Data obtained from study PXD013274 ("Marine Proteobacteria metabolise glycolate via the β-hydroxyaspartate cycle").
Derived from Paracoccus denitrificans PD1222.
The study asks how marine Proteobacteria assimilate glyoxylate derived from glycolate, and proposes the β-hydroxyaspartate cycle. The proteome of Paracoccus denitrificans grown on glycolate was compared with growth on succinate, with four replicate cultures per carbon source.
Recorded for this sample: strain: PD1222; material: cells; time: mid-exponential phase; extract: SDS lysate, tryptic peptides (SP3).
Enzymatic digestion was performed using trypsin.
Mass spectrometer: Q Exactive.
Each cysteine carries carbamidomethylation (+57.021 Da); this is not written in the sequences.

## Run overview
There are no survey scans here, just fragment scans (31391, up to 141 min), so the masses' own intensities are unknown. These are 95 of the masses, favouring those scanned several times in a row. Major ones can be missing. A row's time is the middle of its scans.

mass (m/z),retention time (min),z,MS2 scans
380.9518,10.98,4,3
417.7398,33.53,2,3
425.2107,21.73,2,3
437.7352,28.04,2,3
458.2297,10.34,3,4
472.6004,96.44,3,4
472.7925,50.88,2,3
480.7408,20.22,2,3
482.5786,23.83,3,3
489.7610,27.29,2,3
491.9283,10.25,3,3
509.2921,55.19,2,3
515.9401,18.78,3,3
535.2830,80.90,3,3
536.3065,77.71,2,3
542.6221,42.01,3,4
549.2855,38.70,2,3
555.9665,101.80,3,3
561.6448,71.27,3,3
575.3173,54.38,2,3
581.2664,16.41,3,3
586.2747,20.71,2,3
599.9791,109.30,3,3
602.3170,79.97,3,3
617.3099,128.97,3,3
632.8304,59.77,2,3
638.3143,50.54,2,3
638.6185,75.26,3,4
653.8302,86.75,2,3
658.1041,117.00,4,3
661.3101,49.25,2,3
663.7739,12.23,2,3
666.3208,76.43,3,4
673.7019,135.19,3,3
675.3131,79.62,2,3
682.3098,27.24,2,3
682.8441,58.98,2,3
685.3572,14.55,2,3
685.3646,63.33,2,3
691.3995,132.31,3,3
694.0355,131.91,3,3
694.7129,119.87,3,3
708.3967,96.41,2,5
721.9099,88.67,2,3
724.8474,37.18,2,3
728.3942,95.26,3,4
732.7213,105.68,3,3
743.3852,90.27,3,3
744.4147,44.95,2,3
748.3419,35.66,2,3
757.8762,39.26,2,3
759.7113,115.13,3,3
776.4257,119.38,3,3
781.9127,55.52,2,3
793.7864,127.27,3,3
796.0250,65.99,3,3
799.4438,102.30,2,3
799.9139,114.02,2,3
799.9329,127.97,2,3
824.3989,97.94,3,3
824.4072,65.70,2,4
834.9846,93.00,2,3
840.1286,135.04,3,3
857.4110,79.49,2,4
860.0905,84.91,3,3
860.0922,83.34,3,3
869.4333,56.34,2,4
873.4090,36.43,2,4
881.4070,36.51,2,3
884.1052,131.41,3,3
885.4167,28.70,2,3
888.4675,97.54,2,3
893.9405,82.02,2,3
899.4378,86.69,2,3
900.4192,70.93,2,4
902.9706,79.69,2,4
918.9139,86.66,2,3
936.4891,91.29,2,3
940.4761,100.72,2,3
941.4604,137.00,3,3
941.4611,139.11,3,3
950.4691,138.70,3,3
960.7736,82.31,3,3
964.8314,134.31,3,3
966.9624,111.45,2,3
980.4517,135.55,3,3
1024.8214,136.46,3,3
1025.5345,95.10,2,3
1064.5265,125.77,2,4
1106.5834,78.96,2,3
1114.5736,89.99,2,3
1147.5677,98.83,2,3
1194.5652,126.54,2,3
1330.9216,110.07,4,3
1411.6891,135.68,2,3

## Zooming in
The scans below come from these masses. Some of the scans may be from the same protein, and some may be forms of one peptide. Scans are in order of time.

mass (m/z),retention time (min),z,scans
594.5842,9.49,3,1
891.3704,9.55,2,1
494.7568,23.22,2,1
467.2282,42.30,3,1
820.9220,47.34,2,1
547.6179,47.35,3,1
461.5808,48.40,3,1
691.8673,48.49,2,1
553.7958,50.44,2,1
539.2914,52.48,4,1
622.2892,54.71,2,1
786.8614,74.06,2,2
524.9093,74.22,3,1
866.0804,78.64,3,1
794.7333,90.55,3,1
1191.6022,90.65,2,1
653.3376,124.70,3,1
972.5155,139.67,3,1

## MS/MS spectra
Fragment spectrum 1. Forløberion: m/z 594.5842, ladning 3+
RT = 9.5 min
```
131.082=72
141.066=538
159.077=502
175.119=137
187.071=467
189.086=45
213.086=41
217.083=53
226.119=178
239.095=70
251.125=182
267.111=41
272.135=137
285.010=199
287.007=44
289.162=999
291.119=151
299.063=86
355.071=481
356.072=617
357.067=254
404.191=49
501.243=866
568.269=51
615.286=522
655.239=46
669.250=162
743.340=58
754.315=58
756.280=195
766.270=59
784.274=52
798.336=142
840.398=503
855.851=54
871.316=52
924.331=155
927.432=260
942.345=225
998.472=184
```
Top candidate: ADTDDEHASPQNPDNR [99%]
From: Cbb3-type cytochrome c oxidase subunit CcoP (ccoP, A1B348)
Peak annotations:
y1 +R	175.119
y2 +N	289.162
y3 +D	404.191
y4 +P	501.243
y4++	251.125
y5 +N	615.286
y6 +Q	743.340
y7 +P	840.398
y8 +S	927.432
y9 +A	998.472
y10++ +H	568.269
y14++	798.336
y15++ +D	855.851
b2 +AD	187.071
b7	784.274
b9 +AS	942.345
y2-NH3	272.135
b7-H2O	766.270
b9-H2O	924.331
a2	159.077
a7	756.280
internal DT-CO	189.086
internal PD	213.086
internal DT	217.083
internal PQ	226.119
internal EH	267.111

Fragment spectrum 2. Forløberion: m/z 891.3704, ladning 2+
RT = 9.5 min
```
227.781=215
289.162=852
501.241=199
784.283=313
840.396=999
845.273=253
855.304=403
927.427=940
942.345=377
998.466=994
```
The same neutral mass as scan 1, in a different charge state and at about the same time. Shared peaks include scan 1's b9, y2, y4, y7, y8 and y9.
Top candidate: ADTDDEHASPQNPDNR [90%]
From: Cbb3-type cytochrome c oxidase subunit CcoP (ccoP, A1B348)
Peak annotations:
y2 +NR	289.162
y4 +PD	501.241
y7 +PQN	840.396
y8 +S	927.427
y9 +A	998.466
b8	855.304
b9 +S	942.345

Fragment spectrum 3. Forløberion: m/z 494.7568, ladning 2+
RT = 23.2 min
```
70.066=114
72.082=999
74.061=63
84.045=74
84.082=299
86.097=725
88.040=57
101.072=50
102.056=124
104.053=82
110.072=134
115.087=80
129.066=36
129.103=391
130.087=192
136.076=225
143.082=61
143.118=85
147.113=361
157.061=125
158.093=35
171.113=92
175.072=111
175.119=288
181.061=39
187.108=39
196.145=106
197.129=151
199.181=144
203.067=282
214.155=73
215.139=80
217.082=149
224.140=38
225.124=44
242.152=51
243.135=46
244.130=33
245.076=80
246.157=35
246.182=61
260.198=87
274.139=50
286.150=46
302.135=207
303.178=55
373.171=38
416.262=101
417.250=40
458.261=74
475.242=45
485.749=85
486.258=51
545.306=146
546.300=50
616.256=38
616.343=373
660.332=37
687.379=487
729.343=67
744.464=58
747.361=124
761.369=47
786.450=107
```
Top candidate: SDVAAEIQR [99%]
From: Cbb3-type cytochrome c oxidase subunit CcoP (ccoP, A1B348)
Peak annotations:
y1 +R	175.119
y2 +Q	303.178
y3 +I	416.262
y4 +E	545.306
y5 +A	616.343
y6 +A	687.379
y7 +V	786.450
b2 +SD	203.067
b3 +V	302.135
b4 +A	373.171
y1-NH3	158.093
y2-NH3	286.150
a2	175.072
a3	274.139
precursor-H2O++	485.749
internal AA-CO	115.087
internal AA	143.082
internal VA-CO	143.118
internal VA	171.113
internal IQ-CO	214.155
internal EI-CO	215.139
internal EI-H2O	225.124
internal IQ	242.152
internal EI	243.135
V immonium	72.082
E-H2O immonium	84.045
L/I immonium	86.097
D immonium	88.040
Q immonium	101.072
E immonium	102.056

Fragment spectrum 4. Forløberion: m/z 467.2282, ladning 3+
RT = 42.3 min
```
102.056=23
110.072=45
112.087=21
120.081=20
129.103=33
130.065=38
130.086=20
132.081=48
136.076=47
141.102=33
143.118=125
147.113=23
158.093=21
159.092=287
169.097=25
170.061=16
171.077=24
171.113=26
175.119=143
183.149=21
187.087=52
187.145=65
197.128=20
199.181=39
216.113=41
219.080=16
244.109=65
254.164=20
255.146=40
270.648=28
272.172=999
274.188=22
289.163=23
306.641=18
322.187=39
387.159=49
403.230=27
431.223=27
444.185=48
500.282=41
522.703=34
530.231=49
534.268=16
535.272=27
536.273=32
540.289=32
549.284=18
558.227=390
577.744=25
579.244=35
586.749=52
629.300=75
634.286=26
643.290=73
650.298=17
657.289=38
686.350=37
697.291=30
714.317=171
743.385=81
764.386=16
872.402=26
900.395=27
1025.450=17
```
Top candidate: RDDGNVGWIDPR [99%]
From: Ribosome hibernation promoting factor (hpf, A1B597)
Peak annotations:
y1 +R	175.119
y2 +P	272.172
y4 +ID	500.282
y6 +GW	743.385
b3 +RDD	387.159
b4 +G	444.185
b5 +N	558.227
b6 +V	657.289
b7 +G	714.317
b8 +W	900.395
y1-NH3	158.093
y2-H2O	254.164
y2-NH3	255.146
b7-NH3	697.291
a5	530.231
a6	629.300
a8	872.402
internal GW-CO	216.113
internal GW	244.109
R-NH3 immonium	112.087
W immonium	159.092

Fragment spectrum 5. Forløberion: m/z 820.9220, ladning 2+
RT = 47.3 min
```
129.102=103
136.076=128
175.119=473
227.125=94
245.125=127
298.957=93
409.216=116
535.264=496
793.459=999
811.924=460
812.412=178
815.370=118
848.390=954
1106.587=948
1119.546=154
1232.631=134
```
Top candidate: YSQRPTDATVIFSR [90%]
From: Ribosome hibernation promoting factor (hpf, A1B597)
Peak annotations:
y1 +R	175.119
y3 +FS	409.216
y7	793.459
y10 +PTD	1106.587
b4	535.264
b7 +PTD	848.390
b10 +ATV	1119.546
b11 +I	1232.631
y2-NH3	245.125
precursor-H2O++	811.924
precursor-NH3++	812.412
Y immonium	136.076

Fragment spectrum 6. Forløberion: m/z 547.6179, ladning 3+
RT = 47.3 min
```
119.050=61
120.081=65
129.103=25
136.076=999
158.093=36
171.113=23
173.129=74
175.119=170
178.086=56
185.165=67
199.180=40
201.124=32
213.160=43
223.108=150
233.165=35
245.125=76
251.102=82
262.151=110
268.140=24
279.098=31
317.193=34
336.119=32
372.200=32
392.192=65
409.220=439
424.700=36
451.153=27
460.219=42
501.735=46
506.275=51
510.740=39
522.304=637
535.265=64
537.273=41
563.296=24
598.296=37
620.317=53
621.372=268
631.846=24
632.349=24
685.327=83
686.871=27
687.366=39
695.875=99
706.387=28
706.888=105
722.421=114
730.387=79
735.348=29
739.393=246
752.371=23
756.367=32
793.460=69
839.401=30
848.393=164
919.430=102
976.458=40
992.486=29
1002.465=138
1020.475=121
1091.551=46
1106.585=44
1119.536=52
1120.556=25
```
The same neutral mass as scan 5, in a different charge state and at about the same time. Shared peaks include scan 5's b4, b7, b10, y1, y3, y7 and y10.
Top candidate: YSQRPTDATVIFSR [99%]
From: Ribosome hibernation promoting factor (hpf, A1B597)
Peak annotations:
y1 +R	175.119
y2 +S	262.151
y3 +F	409.220
y4 +I	522.304
y5 +V	621.372
y6 +T	722.421
y7 +A	793.460
y10 +PTD	1106.585
y11++ +R	631.846
y12++ +Q	695.875
y13++ +S	739.393
b2 +YS	251.102
b4 +QR	535.265
b7 +PTD	848.393
b7++	424.700
b8 +A	919.430
b8++	460.219
b9 +T	1020.475
b9++	510.740
b10 +V	1119.536
y1-NH3	158.093
y2-NH3	245.125
y3-NH3	392.192
y12-H2O++	686.871
y12-NH3++	687.366
y13-H2O++	730.387
b9-H2O	1002.465
b9-H2O++	501.735
a2	223.108
a9	992.486
a10	1091.551
internal TV-CO	173.129
internal VI-CO	185.165
internal TV	201.124
internal VI	213.160
internal SQR	372.200
F immonium	120.081
Y immonium	136.076
y11++ M+1	632.349

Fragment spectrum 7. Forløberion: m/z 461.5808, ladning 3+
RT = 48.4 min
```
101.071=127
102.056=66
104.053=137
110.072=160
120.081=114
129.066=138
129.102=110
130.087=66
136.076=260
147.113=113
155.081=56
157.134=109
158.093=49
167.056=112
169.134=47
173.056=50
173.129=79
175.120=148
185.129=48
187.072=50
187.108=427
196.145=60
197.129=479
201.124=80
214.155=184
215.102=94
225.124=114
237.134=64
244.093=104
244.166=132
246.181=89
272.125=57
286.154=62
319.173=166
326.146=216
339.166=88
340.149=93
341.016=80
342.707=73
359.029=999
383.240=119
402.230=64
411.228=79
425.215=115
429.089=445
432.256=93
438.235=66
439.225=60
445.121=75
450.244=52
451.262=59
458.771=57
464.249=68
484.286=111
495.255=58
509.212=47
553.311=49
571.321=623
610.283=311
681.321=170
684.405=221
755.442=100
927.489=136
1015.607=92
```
Top candidate: QIDVGDALSTHVK [99%]
From: Ribosome hibernation promoting factor (hpf, A1B597)
Peak annotations:
y1 +K	147.113
y2 +V	246.181
y3 +H	383.240
y4 +T	484.286
y5 +S	571.321
y6 +L	684.405
y6++	342.707
y7 +A	755.442
y9 +GD	927.489
y9++	464.249
y1-H2O	129.102
y1-NH3	130.087
y5-H2O	553.311
b2-NH3	225.124
b3-H2O	339.166
b3-NH3	340.149
b4-H2O	438.235
b5-H2O	495.255
b6-H2O	610.283
b7-H2O	681.321
a1	101.071
a2	214.155
internal GDA	244.093
internal DVG	272.125
internal STH	326.146
internal STHV	425.215
H immonium	110.072

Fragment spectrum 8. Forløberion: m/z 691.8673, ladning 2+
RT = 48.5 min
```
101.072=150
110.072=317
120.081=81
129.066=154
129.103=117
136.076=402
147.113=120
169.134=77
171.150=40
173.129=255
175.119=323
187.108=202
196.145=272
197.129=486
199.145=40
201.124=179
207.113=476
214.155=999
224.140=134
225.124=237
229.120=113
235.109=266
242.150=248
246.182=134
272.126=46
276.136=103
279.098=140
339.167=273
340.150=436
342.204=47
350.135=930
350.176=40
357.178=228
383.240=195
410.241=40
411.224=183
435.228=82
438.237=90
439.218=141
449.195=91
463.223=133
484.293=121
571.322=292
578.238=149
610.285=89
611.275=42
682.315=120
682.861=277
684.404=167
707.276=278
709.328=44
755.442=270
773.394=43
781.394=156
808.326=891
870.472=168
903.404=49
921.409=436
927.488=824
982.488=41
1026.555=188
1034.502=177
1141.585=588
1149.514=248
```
The same neutral mass as scan 7, in a different charge state and at about the same time. Shared peaks include scan 7's y1, y2, y3, y4, y5, y6, y7 and y9.
Top candidate: QIDVGDALSTHVK [99%]
From: Ribosome hibernation promoting factor (hpf, A1B597)
Peak annotations:
y1 +K	147.113
y2 +V	246.182
y3 +H	383.240
y4 +T	484.293
y5 +S	571.322
y6 +L	684.404
y7 +A	755.442
y8 +D	870.472
y9 +G	927.488
y10 +V	1026.555
y11 +D	1141.585
b2 +QI	242.150
b3 +D	357.178
y1-H2O	129.103
b2-H2O	224.140
b2-NH3	225.124
b3-H2O	339.167
b3-NH3	340.150
b4-H2O	438.237
b4-NH3	439.218
b6-H2O	610.285
b6-NH3	611.275
b10-H2O	982.488
a1	101.072
a2	214.155
precursor-H2O++	682.861
internal LS-CO	173.129
internal LS	201.124
internal ID	229.120
internal DVG	272.126
H immonium	110.072
Another precursor seems to contribute: AYDLLTEENCR/2 at m/z 692.31, with y1 175.119, b2 235.109, b3 350.135, y3 449.195, b4 463.223, y4 578.238, y5 707.276, y6 808.326, y7 921.409, y8 1034.502

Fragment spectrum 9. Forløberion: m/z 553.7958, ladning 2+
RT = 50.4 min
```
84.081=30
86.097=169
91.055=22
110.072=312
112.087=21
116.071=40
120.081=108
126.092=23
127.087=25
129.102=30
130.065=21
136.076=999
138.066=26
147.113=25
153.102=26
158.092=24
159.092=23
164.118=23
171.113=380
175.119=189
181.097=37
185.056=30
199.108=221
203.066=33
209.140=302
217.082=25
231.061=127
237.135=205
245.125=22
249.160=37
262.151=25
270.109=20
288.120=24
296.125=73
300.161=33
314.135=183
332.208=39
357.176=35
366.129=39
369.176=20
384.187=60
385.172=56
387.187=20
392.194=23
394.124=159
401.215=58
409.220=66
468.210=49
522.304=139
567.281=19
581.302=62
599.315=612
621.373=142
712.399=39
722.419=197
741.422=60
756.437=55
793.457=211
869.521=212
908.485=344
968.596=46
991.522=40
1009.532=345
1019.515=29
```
Compared with scan 5, the neutral mass is about 534.25 Da lighter. Recurring here: that scan's y1, y3 and y7. Moved by the same mass: scan 5's b7 to 314.135 (b3 here).
Top candidate: PTDATVIFSR [99%]
From: Ribosome hibernation promoting factor (hpf, A1B597)
Peak annotations:
y1 +R	175.119
y2 +S	262.151
y3 +F	409.220
y4 +I	522.304
y5 +V	621.373
y6 +T	722.419
y7 +A	793.457
y8 +D	908.485
y9 +T	1009.532
b2 +PT	199.108
b3 +D	314.135
b4 +A	385.172
y1-NH3	158.092
y2-NH3	245.125
y3-NH3	392.194
y9-H2O	991.522
b2-H2O	181.097
b3-H2O	296.125
b5-H2O	468.210
b6-H2O	567.281
a2	171.113
a4	357.176
internal TD	217.082
internal TDA-H2O	270.109
internal TDA	288.120
internal DATV	387.187
L/I immonium	86.097
R-NH3 immonium	112.087
F immonium	120.081

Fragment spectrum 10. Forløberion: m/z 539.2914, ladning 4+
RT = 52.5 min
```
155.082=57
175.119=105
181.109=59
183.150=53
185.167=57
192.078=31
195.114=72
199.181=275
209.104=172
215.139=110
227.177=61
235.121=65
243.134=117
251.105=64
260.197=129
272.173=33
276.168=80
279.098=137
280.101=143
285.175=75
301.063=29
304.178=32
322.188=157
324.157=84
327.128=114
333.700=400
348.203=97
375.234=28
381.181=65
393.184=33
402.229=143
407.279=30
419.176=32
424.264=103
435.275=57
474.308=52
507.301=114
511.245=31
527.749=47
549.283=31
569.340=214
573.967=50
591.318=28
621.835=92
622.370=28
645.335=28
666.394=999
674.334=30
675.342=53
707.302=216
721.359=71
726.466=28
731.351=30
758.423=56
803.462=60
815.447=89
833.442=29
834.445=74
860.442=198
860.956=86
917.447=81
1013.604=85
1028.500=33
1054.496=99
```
Top candidate: ILAHPPEGPGGDPLHPPVTPR [99%]
From: Cbb3-type cytochrome c oxidase subunit CcoP (ccoP, A1B348)
Peak annotations:
y1 +R	175.119
y2 +P	272.173
y5 +PVT	569.340
y5++	285.175
y6 +P	666.394
y6++	333.700
y7 +H	803.462
y7++	402.229
y9 +PL	1013.604
y9++	507.301
y12++ +GGD	621.835
y17++	860.442
y17+++	573.967
b2 +IL	227.177
b4 +AH	435.275
b7 +PPE	758.423
b8 +G	815.447
y5-H2O++	276.168
a2	199.181
a4	407.279
internal GP	155.082
internal AH-CO	181.109
internal PP	195.114
internal AH	209.104
internal HP	235.121
internal LAH	322.188
internal PPE	324.157
internal PGGD	327.128
internal PLH	348.203
internal PPEG	381.181

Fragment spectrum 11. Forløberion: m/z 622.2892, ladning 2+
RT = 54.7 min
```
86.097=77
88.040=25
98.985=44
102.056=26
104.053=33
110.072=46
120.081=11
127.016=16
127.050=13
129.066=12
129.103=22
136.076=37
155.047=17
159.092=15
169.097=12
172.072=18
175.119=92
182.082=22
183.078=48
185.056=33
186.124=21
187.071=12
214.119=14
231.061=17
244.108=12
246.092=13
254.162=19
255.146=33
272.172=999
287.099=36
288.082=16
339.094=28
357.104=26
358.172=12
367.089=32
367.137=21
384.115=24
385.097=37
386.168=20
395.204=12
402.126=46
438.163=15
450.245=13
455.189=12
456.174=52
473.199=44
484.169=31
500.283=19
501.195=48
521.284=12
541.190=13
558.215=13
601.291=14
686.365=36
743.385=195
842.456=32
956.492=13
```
Relative to scan 4, this peptide measures about 156.10 Da lighter. The peaks in common include scan 4's y1, y2, y4 and y6. Shifted by that mass: scan 4's b3 to 231.061 (b2 here), b4 to 288.082 (b3 here), b5 to 402.126 (b4 here), b6 to 501.195 (b5 here), b7 to 558.215 (b6 here).
Top candidate: DDGNVGWIDPR [99%]
From: Ribosome hibernation promoting factor (hpf, A1B597)
Peak annotations:
y1 +R	175.119
y2 +P	272.172
y4 +ID	500.283
y5 +W	686.365
y6 +G	743.385
y7 +V	842.456
y8 +N	956.492
b2 +DD	231.061
b3 +G	288.082
b4 +N	402.126
b5 +V	501.195
b6 +G	558.215
y2-H2O	254.162
y2-NH3	255.146
b4-H2O	384.115
b4-NH3	385.097
b5-NH3	484.169
b6-NH3	541.190
a1	88.040
a5	473.199
internal GN	172.072
internal NV-CO	186.124
internal NV	214.119
internal GW	244.108
internal DGN	287.099
internal DGNV	386.168
L/I immonium	86.097
W immonium	159.092

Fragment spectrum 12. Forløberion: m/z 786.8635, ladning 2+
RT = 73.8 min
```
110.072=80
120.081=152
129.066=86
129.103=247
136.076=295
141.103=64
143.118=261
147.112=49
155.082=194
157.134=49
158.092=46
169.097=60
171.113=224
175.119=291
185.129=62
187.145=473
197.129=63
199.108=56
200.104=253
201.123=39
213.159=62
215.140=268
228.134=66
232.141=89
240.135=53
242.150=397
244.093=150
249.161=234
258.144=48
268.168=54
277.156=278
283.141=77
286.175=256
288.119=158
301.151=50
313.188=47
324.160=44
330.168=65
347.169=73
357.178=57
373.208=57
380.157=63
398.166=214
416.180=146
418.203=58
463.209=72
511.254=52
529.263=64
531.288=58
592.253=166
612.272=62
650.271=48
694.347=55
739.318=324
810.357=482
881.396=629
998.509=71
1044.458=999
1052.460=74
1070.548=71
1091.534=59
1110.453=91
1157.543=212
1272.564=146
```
Top candidate: GAATDIYAAFEQCR [90%]
From: Ribosome hibernation promoting factor (hpf, A1B597)
Peak annotations:
y1 +R	175.119
y3 +QC	463.209
y4 +E	592.253
y5 +F	739.318
y6 +A	810.357
y7 +A	881.396
y8 +Y	1044.458
y9 +I	1157.543
y10 +D	1272.564
b2 +GA	129.066
b3 +A	200.104
b4 +T	301.151
b5 +D	416.180
b6 +I	529.263
y1-NH3	158.092
b4-H2O	283.141
b5-H2O	398.166
b6-H2O	511.254
internal IY-CO	249.161
internal IY	277.156
internal ATD	288.119
internal TDI	330.168
F immonium	120.081
Y immonium	136.076

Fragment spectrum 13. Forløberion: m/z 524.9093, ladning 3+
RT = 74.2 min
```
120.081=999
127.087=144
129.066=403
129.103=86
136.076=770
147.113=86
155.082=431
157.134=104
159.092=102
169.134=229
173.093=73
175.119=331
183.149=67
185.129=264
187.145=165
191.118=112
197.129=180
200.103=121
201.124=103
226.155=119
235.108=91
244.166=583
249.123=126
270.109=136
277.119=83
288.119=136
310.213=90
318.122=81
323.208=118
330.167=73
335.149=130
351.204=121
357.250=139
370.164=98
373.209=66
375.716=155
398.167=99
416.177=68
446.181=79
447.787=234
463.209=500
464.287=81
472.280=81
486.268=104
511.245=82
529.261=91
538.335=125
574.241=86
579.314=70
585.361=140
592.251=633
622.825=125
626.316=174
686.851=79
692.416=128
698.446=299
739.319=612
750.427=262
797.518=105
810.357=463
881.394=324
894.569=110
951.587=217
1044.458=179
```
Same neutral mass as scan 12, in a different charge state and at about the same time. The peaks in common include scan 12's b6, y1, y3, y4, y5, y6, y7 and y8.
Top candidate: GAATDIYAAFEQCR [99%]
From: Ribosome hibernation promoting factor (hpf, A1B597)
Peak annotations:
y1 +R	175.119
y2 +C	335.149
y3 +Q	463.209
y4 +E	592.251
y5 +F	739.319
y5++	370.164
y6 +A	810.357
y7 +A	881.394
y8 +Y	1044.458
b2 +GA	129.066
b3 +A	200.103
b5 +TD	416.177
b6 +I	529.261
y2-NH3	318.122
y3-NH3	446.181
y4-H2O	574.241
y4-NH3++	288.119
b5-H2O	398.167
internal AT-H2O	155.082
internal AT	173.093
internal YA	235.108
internal FE-CO	249.123
internal FE	277.119
internal TDI	330.167
F immonium	120.081
Y immonium	136.076

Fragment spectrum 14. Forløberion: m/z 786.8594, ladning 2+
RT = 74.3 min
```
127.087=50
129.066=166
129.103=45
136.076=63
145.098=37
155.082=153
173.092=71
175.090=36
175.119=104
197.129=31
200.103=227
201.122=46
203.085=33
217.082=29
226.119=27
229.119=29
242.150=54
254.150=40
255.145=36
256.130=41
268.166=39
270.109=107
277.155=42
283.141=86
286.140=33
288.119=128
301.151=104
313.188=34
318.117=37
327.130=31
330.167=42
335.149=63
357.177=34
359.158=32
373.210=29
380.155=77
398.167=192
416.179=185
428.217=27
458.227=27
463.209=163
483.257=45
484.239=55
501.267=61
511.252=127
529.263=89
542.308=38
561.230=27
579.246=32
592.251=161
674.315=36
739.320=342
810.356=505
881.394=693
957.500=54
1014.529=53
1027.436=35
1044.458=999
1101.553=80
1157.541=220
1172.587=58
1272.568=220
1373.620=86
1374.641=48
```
Same neutral mass as scan 13, in a different charge state and at about the same time. Recurring here: scan 13's y1, y2, y3, y4, y5, y6, y7 and y8.
Top candidate: GAATDIYAAFEQCR [99%]
From: Ribosome hibernation promoting factor (hpf, A1B597)
Peak annotations:
y1 +R	175.119
y2 +C	335.149
y3 +Q	463.209
y4 +E	592.251
y5 +F	739.320
y6 +A	810.356
y7 +A	881.394
y8 +Y	1044.458
y9 +I	1157.541
y10 +D	1272.568
y11 +T	1373.620
b2 +GA	129.066
b3 +A	200.103
b4 +T	301.151
b5 +D	416.179
b6 +I	529.263
y8-NH3	1027.436
b4-H2O	283.141
b5-H2O	398.167
b6-H2O	511.252
b7-H2O	674.315
a6	501.267
internal AT-CO	145.098
internal AT-H2O	155.082
internal AT	173.092
internal DI-CO	201.122
internal TD	217.082
internal DI	229.119
internal ATD-H2O	270.109
internal IY	277.155
internal ATD	288.119
internal TDI	330.167
internal AATD	359.158
Y immonium	136.076

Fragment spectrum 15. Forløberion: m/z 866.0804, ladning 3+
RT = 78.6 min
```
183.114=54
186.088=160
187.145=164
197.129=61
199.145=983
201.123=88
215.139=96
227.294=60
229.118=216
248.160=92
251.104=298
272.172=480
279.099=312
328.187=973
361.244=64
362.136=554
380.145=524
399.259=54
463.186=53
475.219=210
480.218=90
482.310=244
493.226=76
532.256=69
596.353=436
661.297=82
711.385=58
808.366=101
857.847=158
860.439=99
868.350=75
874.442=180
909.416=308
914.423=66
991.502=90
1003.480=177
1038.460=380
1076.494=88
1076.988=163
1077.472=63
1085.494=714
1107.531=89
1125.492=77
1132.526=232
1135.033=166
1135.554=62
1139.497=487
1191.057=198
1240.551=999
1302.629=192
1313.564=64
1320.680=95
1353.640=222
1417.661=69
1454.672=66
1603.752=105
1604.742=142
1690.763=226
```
Top candidate: VVEVPSTGHSWDGIEEYDNPLPR [99%]
From: Cbb3-type cytochrome c oxidase subunit CcoP (ccoP, A1B348)
Peak annotations:
y2 +PR	272.172
y4 +PL	482.310
y5 +N	596.353
y6 +D	711.385
y7 +Y	874.442
y8 +E	1003.480
y9 +E	1132.526
y11 +GI	1302.629
y12 +D	1417.661
y13 +W	1603.752
y14 +S	1690.763
y15++ +H	914.423
y19++	1085.494
y20++ +V	1135.033
b2 +VV	199.145
b3 +E	328.187
y19-H2O++	1076.494
y19-NH3++	1076.988
internal VP	197.129
internal VE-CO	201.123
internal VE	229.118
internal PSTGH	480.218
y13 M+1	1604.742
Another precursor seems to contribute: DYTITTETFEMERP/2 at m/z 866.89, with b2 279.099, b3 380.145, y4 532.256, y5 661.297, y6 808.366, y7 909.416, y8 1038.460, y10 1240.551, y11 1353.640

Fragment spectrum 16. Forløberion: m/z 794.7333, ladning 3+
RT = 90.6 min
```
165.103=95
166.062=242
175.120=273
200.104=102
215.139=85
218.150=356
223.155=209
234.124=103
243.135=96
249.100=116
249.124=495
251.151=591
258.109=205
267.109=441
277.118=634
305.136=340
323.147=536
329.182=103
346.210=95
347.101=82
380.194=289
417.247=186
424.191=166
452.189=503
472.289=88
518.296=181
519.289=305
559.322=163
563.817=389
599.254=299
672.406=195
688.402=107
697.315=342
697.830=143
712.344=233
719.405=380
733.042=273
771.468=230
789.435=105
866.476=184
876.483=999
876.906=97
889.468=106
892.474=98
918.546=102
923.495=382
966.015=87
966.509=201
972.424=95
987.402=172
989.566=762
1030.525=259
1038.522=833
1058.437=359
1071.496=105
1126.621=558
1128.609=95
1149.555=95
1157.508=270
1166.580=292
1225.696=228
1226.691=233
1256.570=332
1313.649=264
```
Top candidate: NAHEFICDAVVHLSTGLTAQAK [99%]
From: Ribosome hibernation promoting factor (hpf, A1B597)
Peak annotations:
y2 +AK	218.150
y3 +Q	346.210
y4 +A	417.247
y5 +T	518.296
y7 +GL	688.402
y9 +ST	876.483
y10 +L	989.566
y11 +H	1126.621
y11++	563.817
y12 +V	1225.696
y17++	892.474
y18++ +F	966.015
y19++ +E	1030.525
y20+++ +H	733.042
b3 +NAH	323.147
b4 +E	452.189
b5 +F	599.254
b6 +I	712.344
b8 +CD	987.402
b9 +A	1058.437
b10 +V	1157.508
b11 +V	1256.570
b12++ +H	697.315
y3-NH3	329.182
b3-H2O	305.136
internal AQ	200.104
internal LT	215.139
internal HL-CO	223.155
internal HE-H2O	249.100
internal EF-CO	249.124
internal HL	251.151
internal HE	267.109
internal EF	277.118
internal CDA	347.101
y12 M+1	1226.691

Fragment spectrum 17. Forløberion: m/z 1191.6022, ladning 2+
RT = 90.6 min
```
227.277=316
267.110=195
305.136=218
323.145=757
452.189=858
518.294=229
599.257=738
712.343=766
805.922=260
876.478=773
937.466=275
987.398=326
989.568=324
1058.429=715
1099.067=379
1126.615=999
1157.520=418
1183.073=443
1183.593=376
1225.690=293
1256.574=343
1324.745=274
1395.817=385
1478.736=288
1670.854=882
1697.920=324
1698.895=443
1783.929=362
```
The same neutral mass as scan 16, in a different charge state and at about the same time. The peaks in common include that scan's b9, b10, b11, y5, y9, y10, y11 and y12.
Top candidate: NAHEFICDAVVHLSTGLTAQAK [99%]
From: Ribosome hibernation promoting factor (hpf, A1B597)
Peak annotations:
y5	518.294
y9	876.478
y10 +L	989.568
y11 +H	1126.615
y12 +V	1225.690
y13 +V	1324.745
y14 +A	1395.817
y16 +CD	1670.854
y17 +I	1783.929
y20++ +HEF	1099.067
b3 +NAH	323.145
b4 +E	452.189
b5 +F	599.257
b6 +I	712.343
b8 +CD	987.398
b9 +A	1058.429
b10 +V	1157.520
b11 +V	1256.574
b3-H2O	305.136
precursor-NH3++	1183.073
internal HE	267.110

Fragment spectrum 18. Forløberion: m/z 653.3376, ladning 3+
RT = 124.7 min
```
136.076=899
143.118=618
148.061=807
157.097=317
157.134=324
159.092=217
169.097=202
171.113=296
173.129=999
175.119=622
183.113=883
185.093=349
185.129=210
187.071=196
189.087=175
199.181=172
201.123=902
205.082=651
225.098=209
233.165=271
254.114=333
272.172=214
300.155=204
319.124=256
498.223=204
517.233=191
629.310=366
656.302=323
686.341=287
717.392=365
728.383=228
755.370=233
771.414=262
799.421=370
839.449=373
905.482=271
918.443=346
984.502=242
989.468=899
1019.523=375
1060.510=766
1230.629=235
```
Top candidate: LSEADIVAVAAYVHSLGGGE [90%]
From: Cbb3-type cytochrome c oxidase subunit CcoP (ccoP, A1B348)
Peak annotations:
y1 +E	148.061
y2 +G	205.082
y4 +GG	319.124
y7 +HSL	656.302
y8 +V	755.370
y9 +Y	918.443
y10 +A	989.468
y11 +A	1060.510
b2 +LS	201.123
b6	629.310
b7 +V	728.383
b8 +A	799.421
y2-H2O	187.071
b2-H2O	183.113
b5-H2O	498.223
a2	173.129
internal VA-CO	143.118
internal VA	171.113
internal HS	225.098
internal ADI	300.155
Y immonium	136.076

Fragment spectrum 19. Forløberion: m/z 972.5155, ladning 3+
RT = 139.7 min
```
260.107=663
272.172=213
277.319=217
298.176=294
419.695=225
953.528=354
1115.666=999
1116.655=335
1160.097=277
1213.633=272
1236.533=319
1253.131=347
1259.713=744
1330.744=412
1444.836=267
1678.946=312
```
Top candidate: VPTLSVGEAVMQMELAGSPLLVFRNEK [90%]
From: Ribosome hibernation promoting factor (hpf, A1B597)
Peak annotations:
y9	1115.666
y11 +GS	1259.713
y12 +A	1330.744
y21++	1160.097
y23++ +SV	1253.131
b3 +VPT	298.176
b10	953.528
internal MQ	260.107

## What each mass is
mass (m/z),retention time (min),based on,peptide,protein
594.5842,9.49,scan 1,ADTDDEHASPQNPDNR,ccoP
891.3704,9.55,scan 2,ADTDDEHASPQNPDNR,ccoP
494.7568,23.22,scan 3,SDVAAEIQR,ccoP
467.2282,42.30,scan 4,RDDGNVGWIDPR,hpf
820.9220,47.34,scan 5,YSQRPTDATVIFSR,hpf
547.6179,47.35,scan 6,YSQRPTDATVIFSR,hpf
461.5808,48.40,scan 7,QIDVGDALSTHVK,hpf
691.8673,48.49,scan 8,QIDVGDALSTHVK,hpf
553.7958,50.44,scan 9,PTDATVIFSR,hpf
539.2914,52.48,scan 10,ILAHPPEGPGGDPLHPPVTPR,ccoP
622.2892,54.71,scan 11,DDGNVGWIDPR,hpf
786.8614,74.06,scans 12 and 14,GAATDIYAAFEQCR,hpf
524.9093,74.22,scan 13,GAATDIYAAFEQCR,hpf
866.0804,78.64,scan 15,VVEVPSTGHSWDGIEEYDNPLPR,ccoP
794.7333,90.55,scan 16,NAHEFICDAVVHLSTGLTAQAK,hpf
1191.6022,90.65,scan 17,NAHEFICDAVVHLSTGLTAQAK,hpf
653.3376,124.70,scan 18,LSEADIVAVAAYVHSLGGGE,ccoP
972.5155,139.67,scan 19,VPTLSVGEAVMQMELAGSPLLVFRNEK,hpf

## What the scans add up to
- Scans 1, 2, 3, 10, 15 and 18: 5 peptides of Cbb3-type cytochrome c oxidase subunit CcoP (ccoP, A1B348). These scans cover residues 2-17, 33-53, 69-91, 131-139 and 330-349 of its 349 residues.
- Scans 4, 5, 6, 7, 8, 9, 11, 12, 13, 14, 16, 17 and 19: 8 peptides of Ribosome hibernation promoting factor (hpf, A1B597). These scans cover residues 9-21, 31-80, 142-168 and 178-189 of its 192 residues.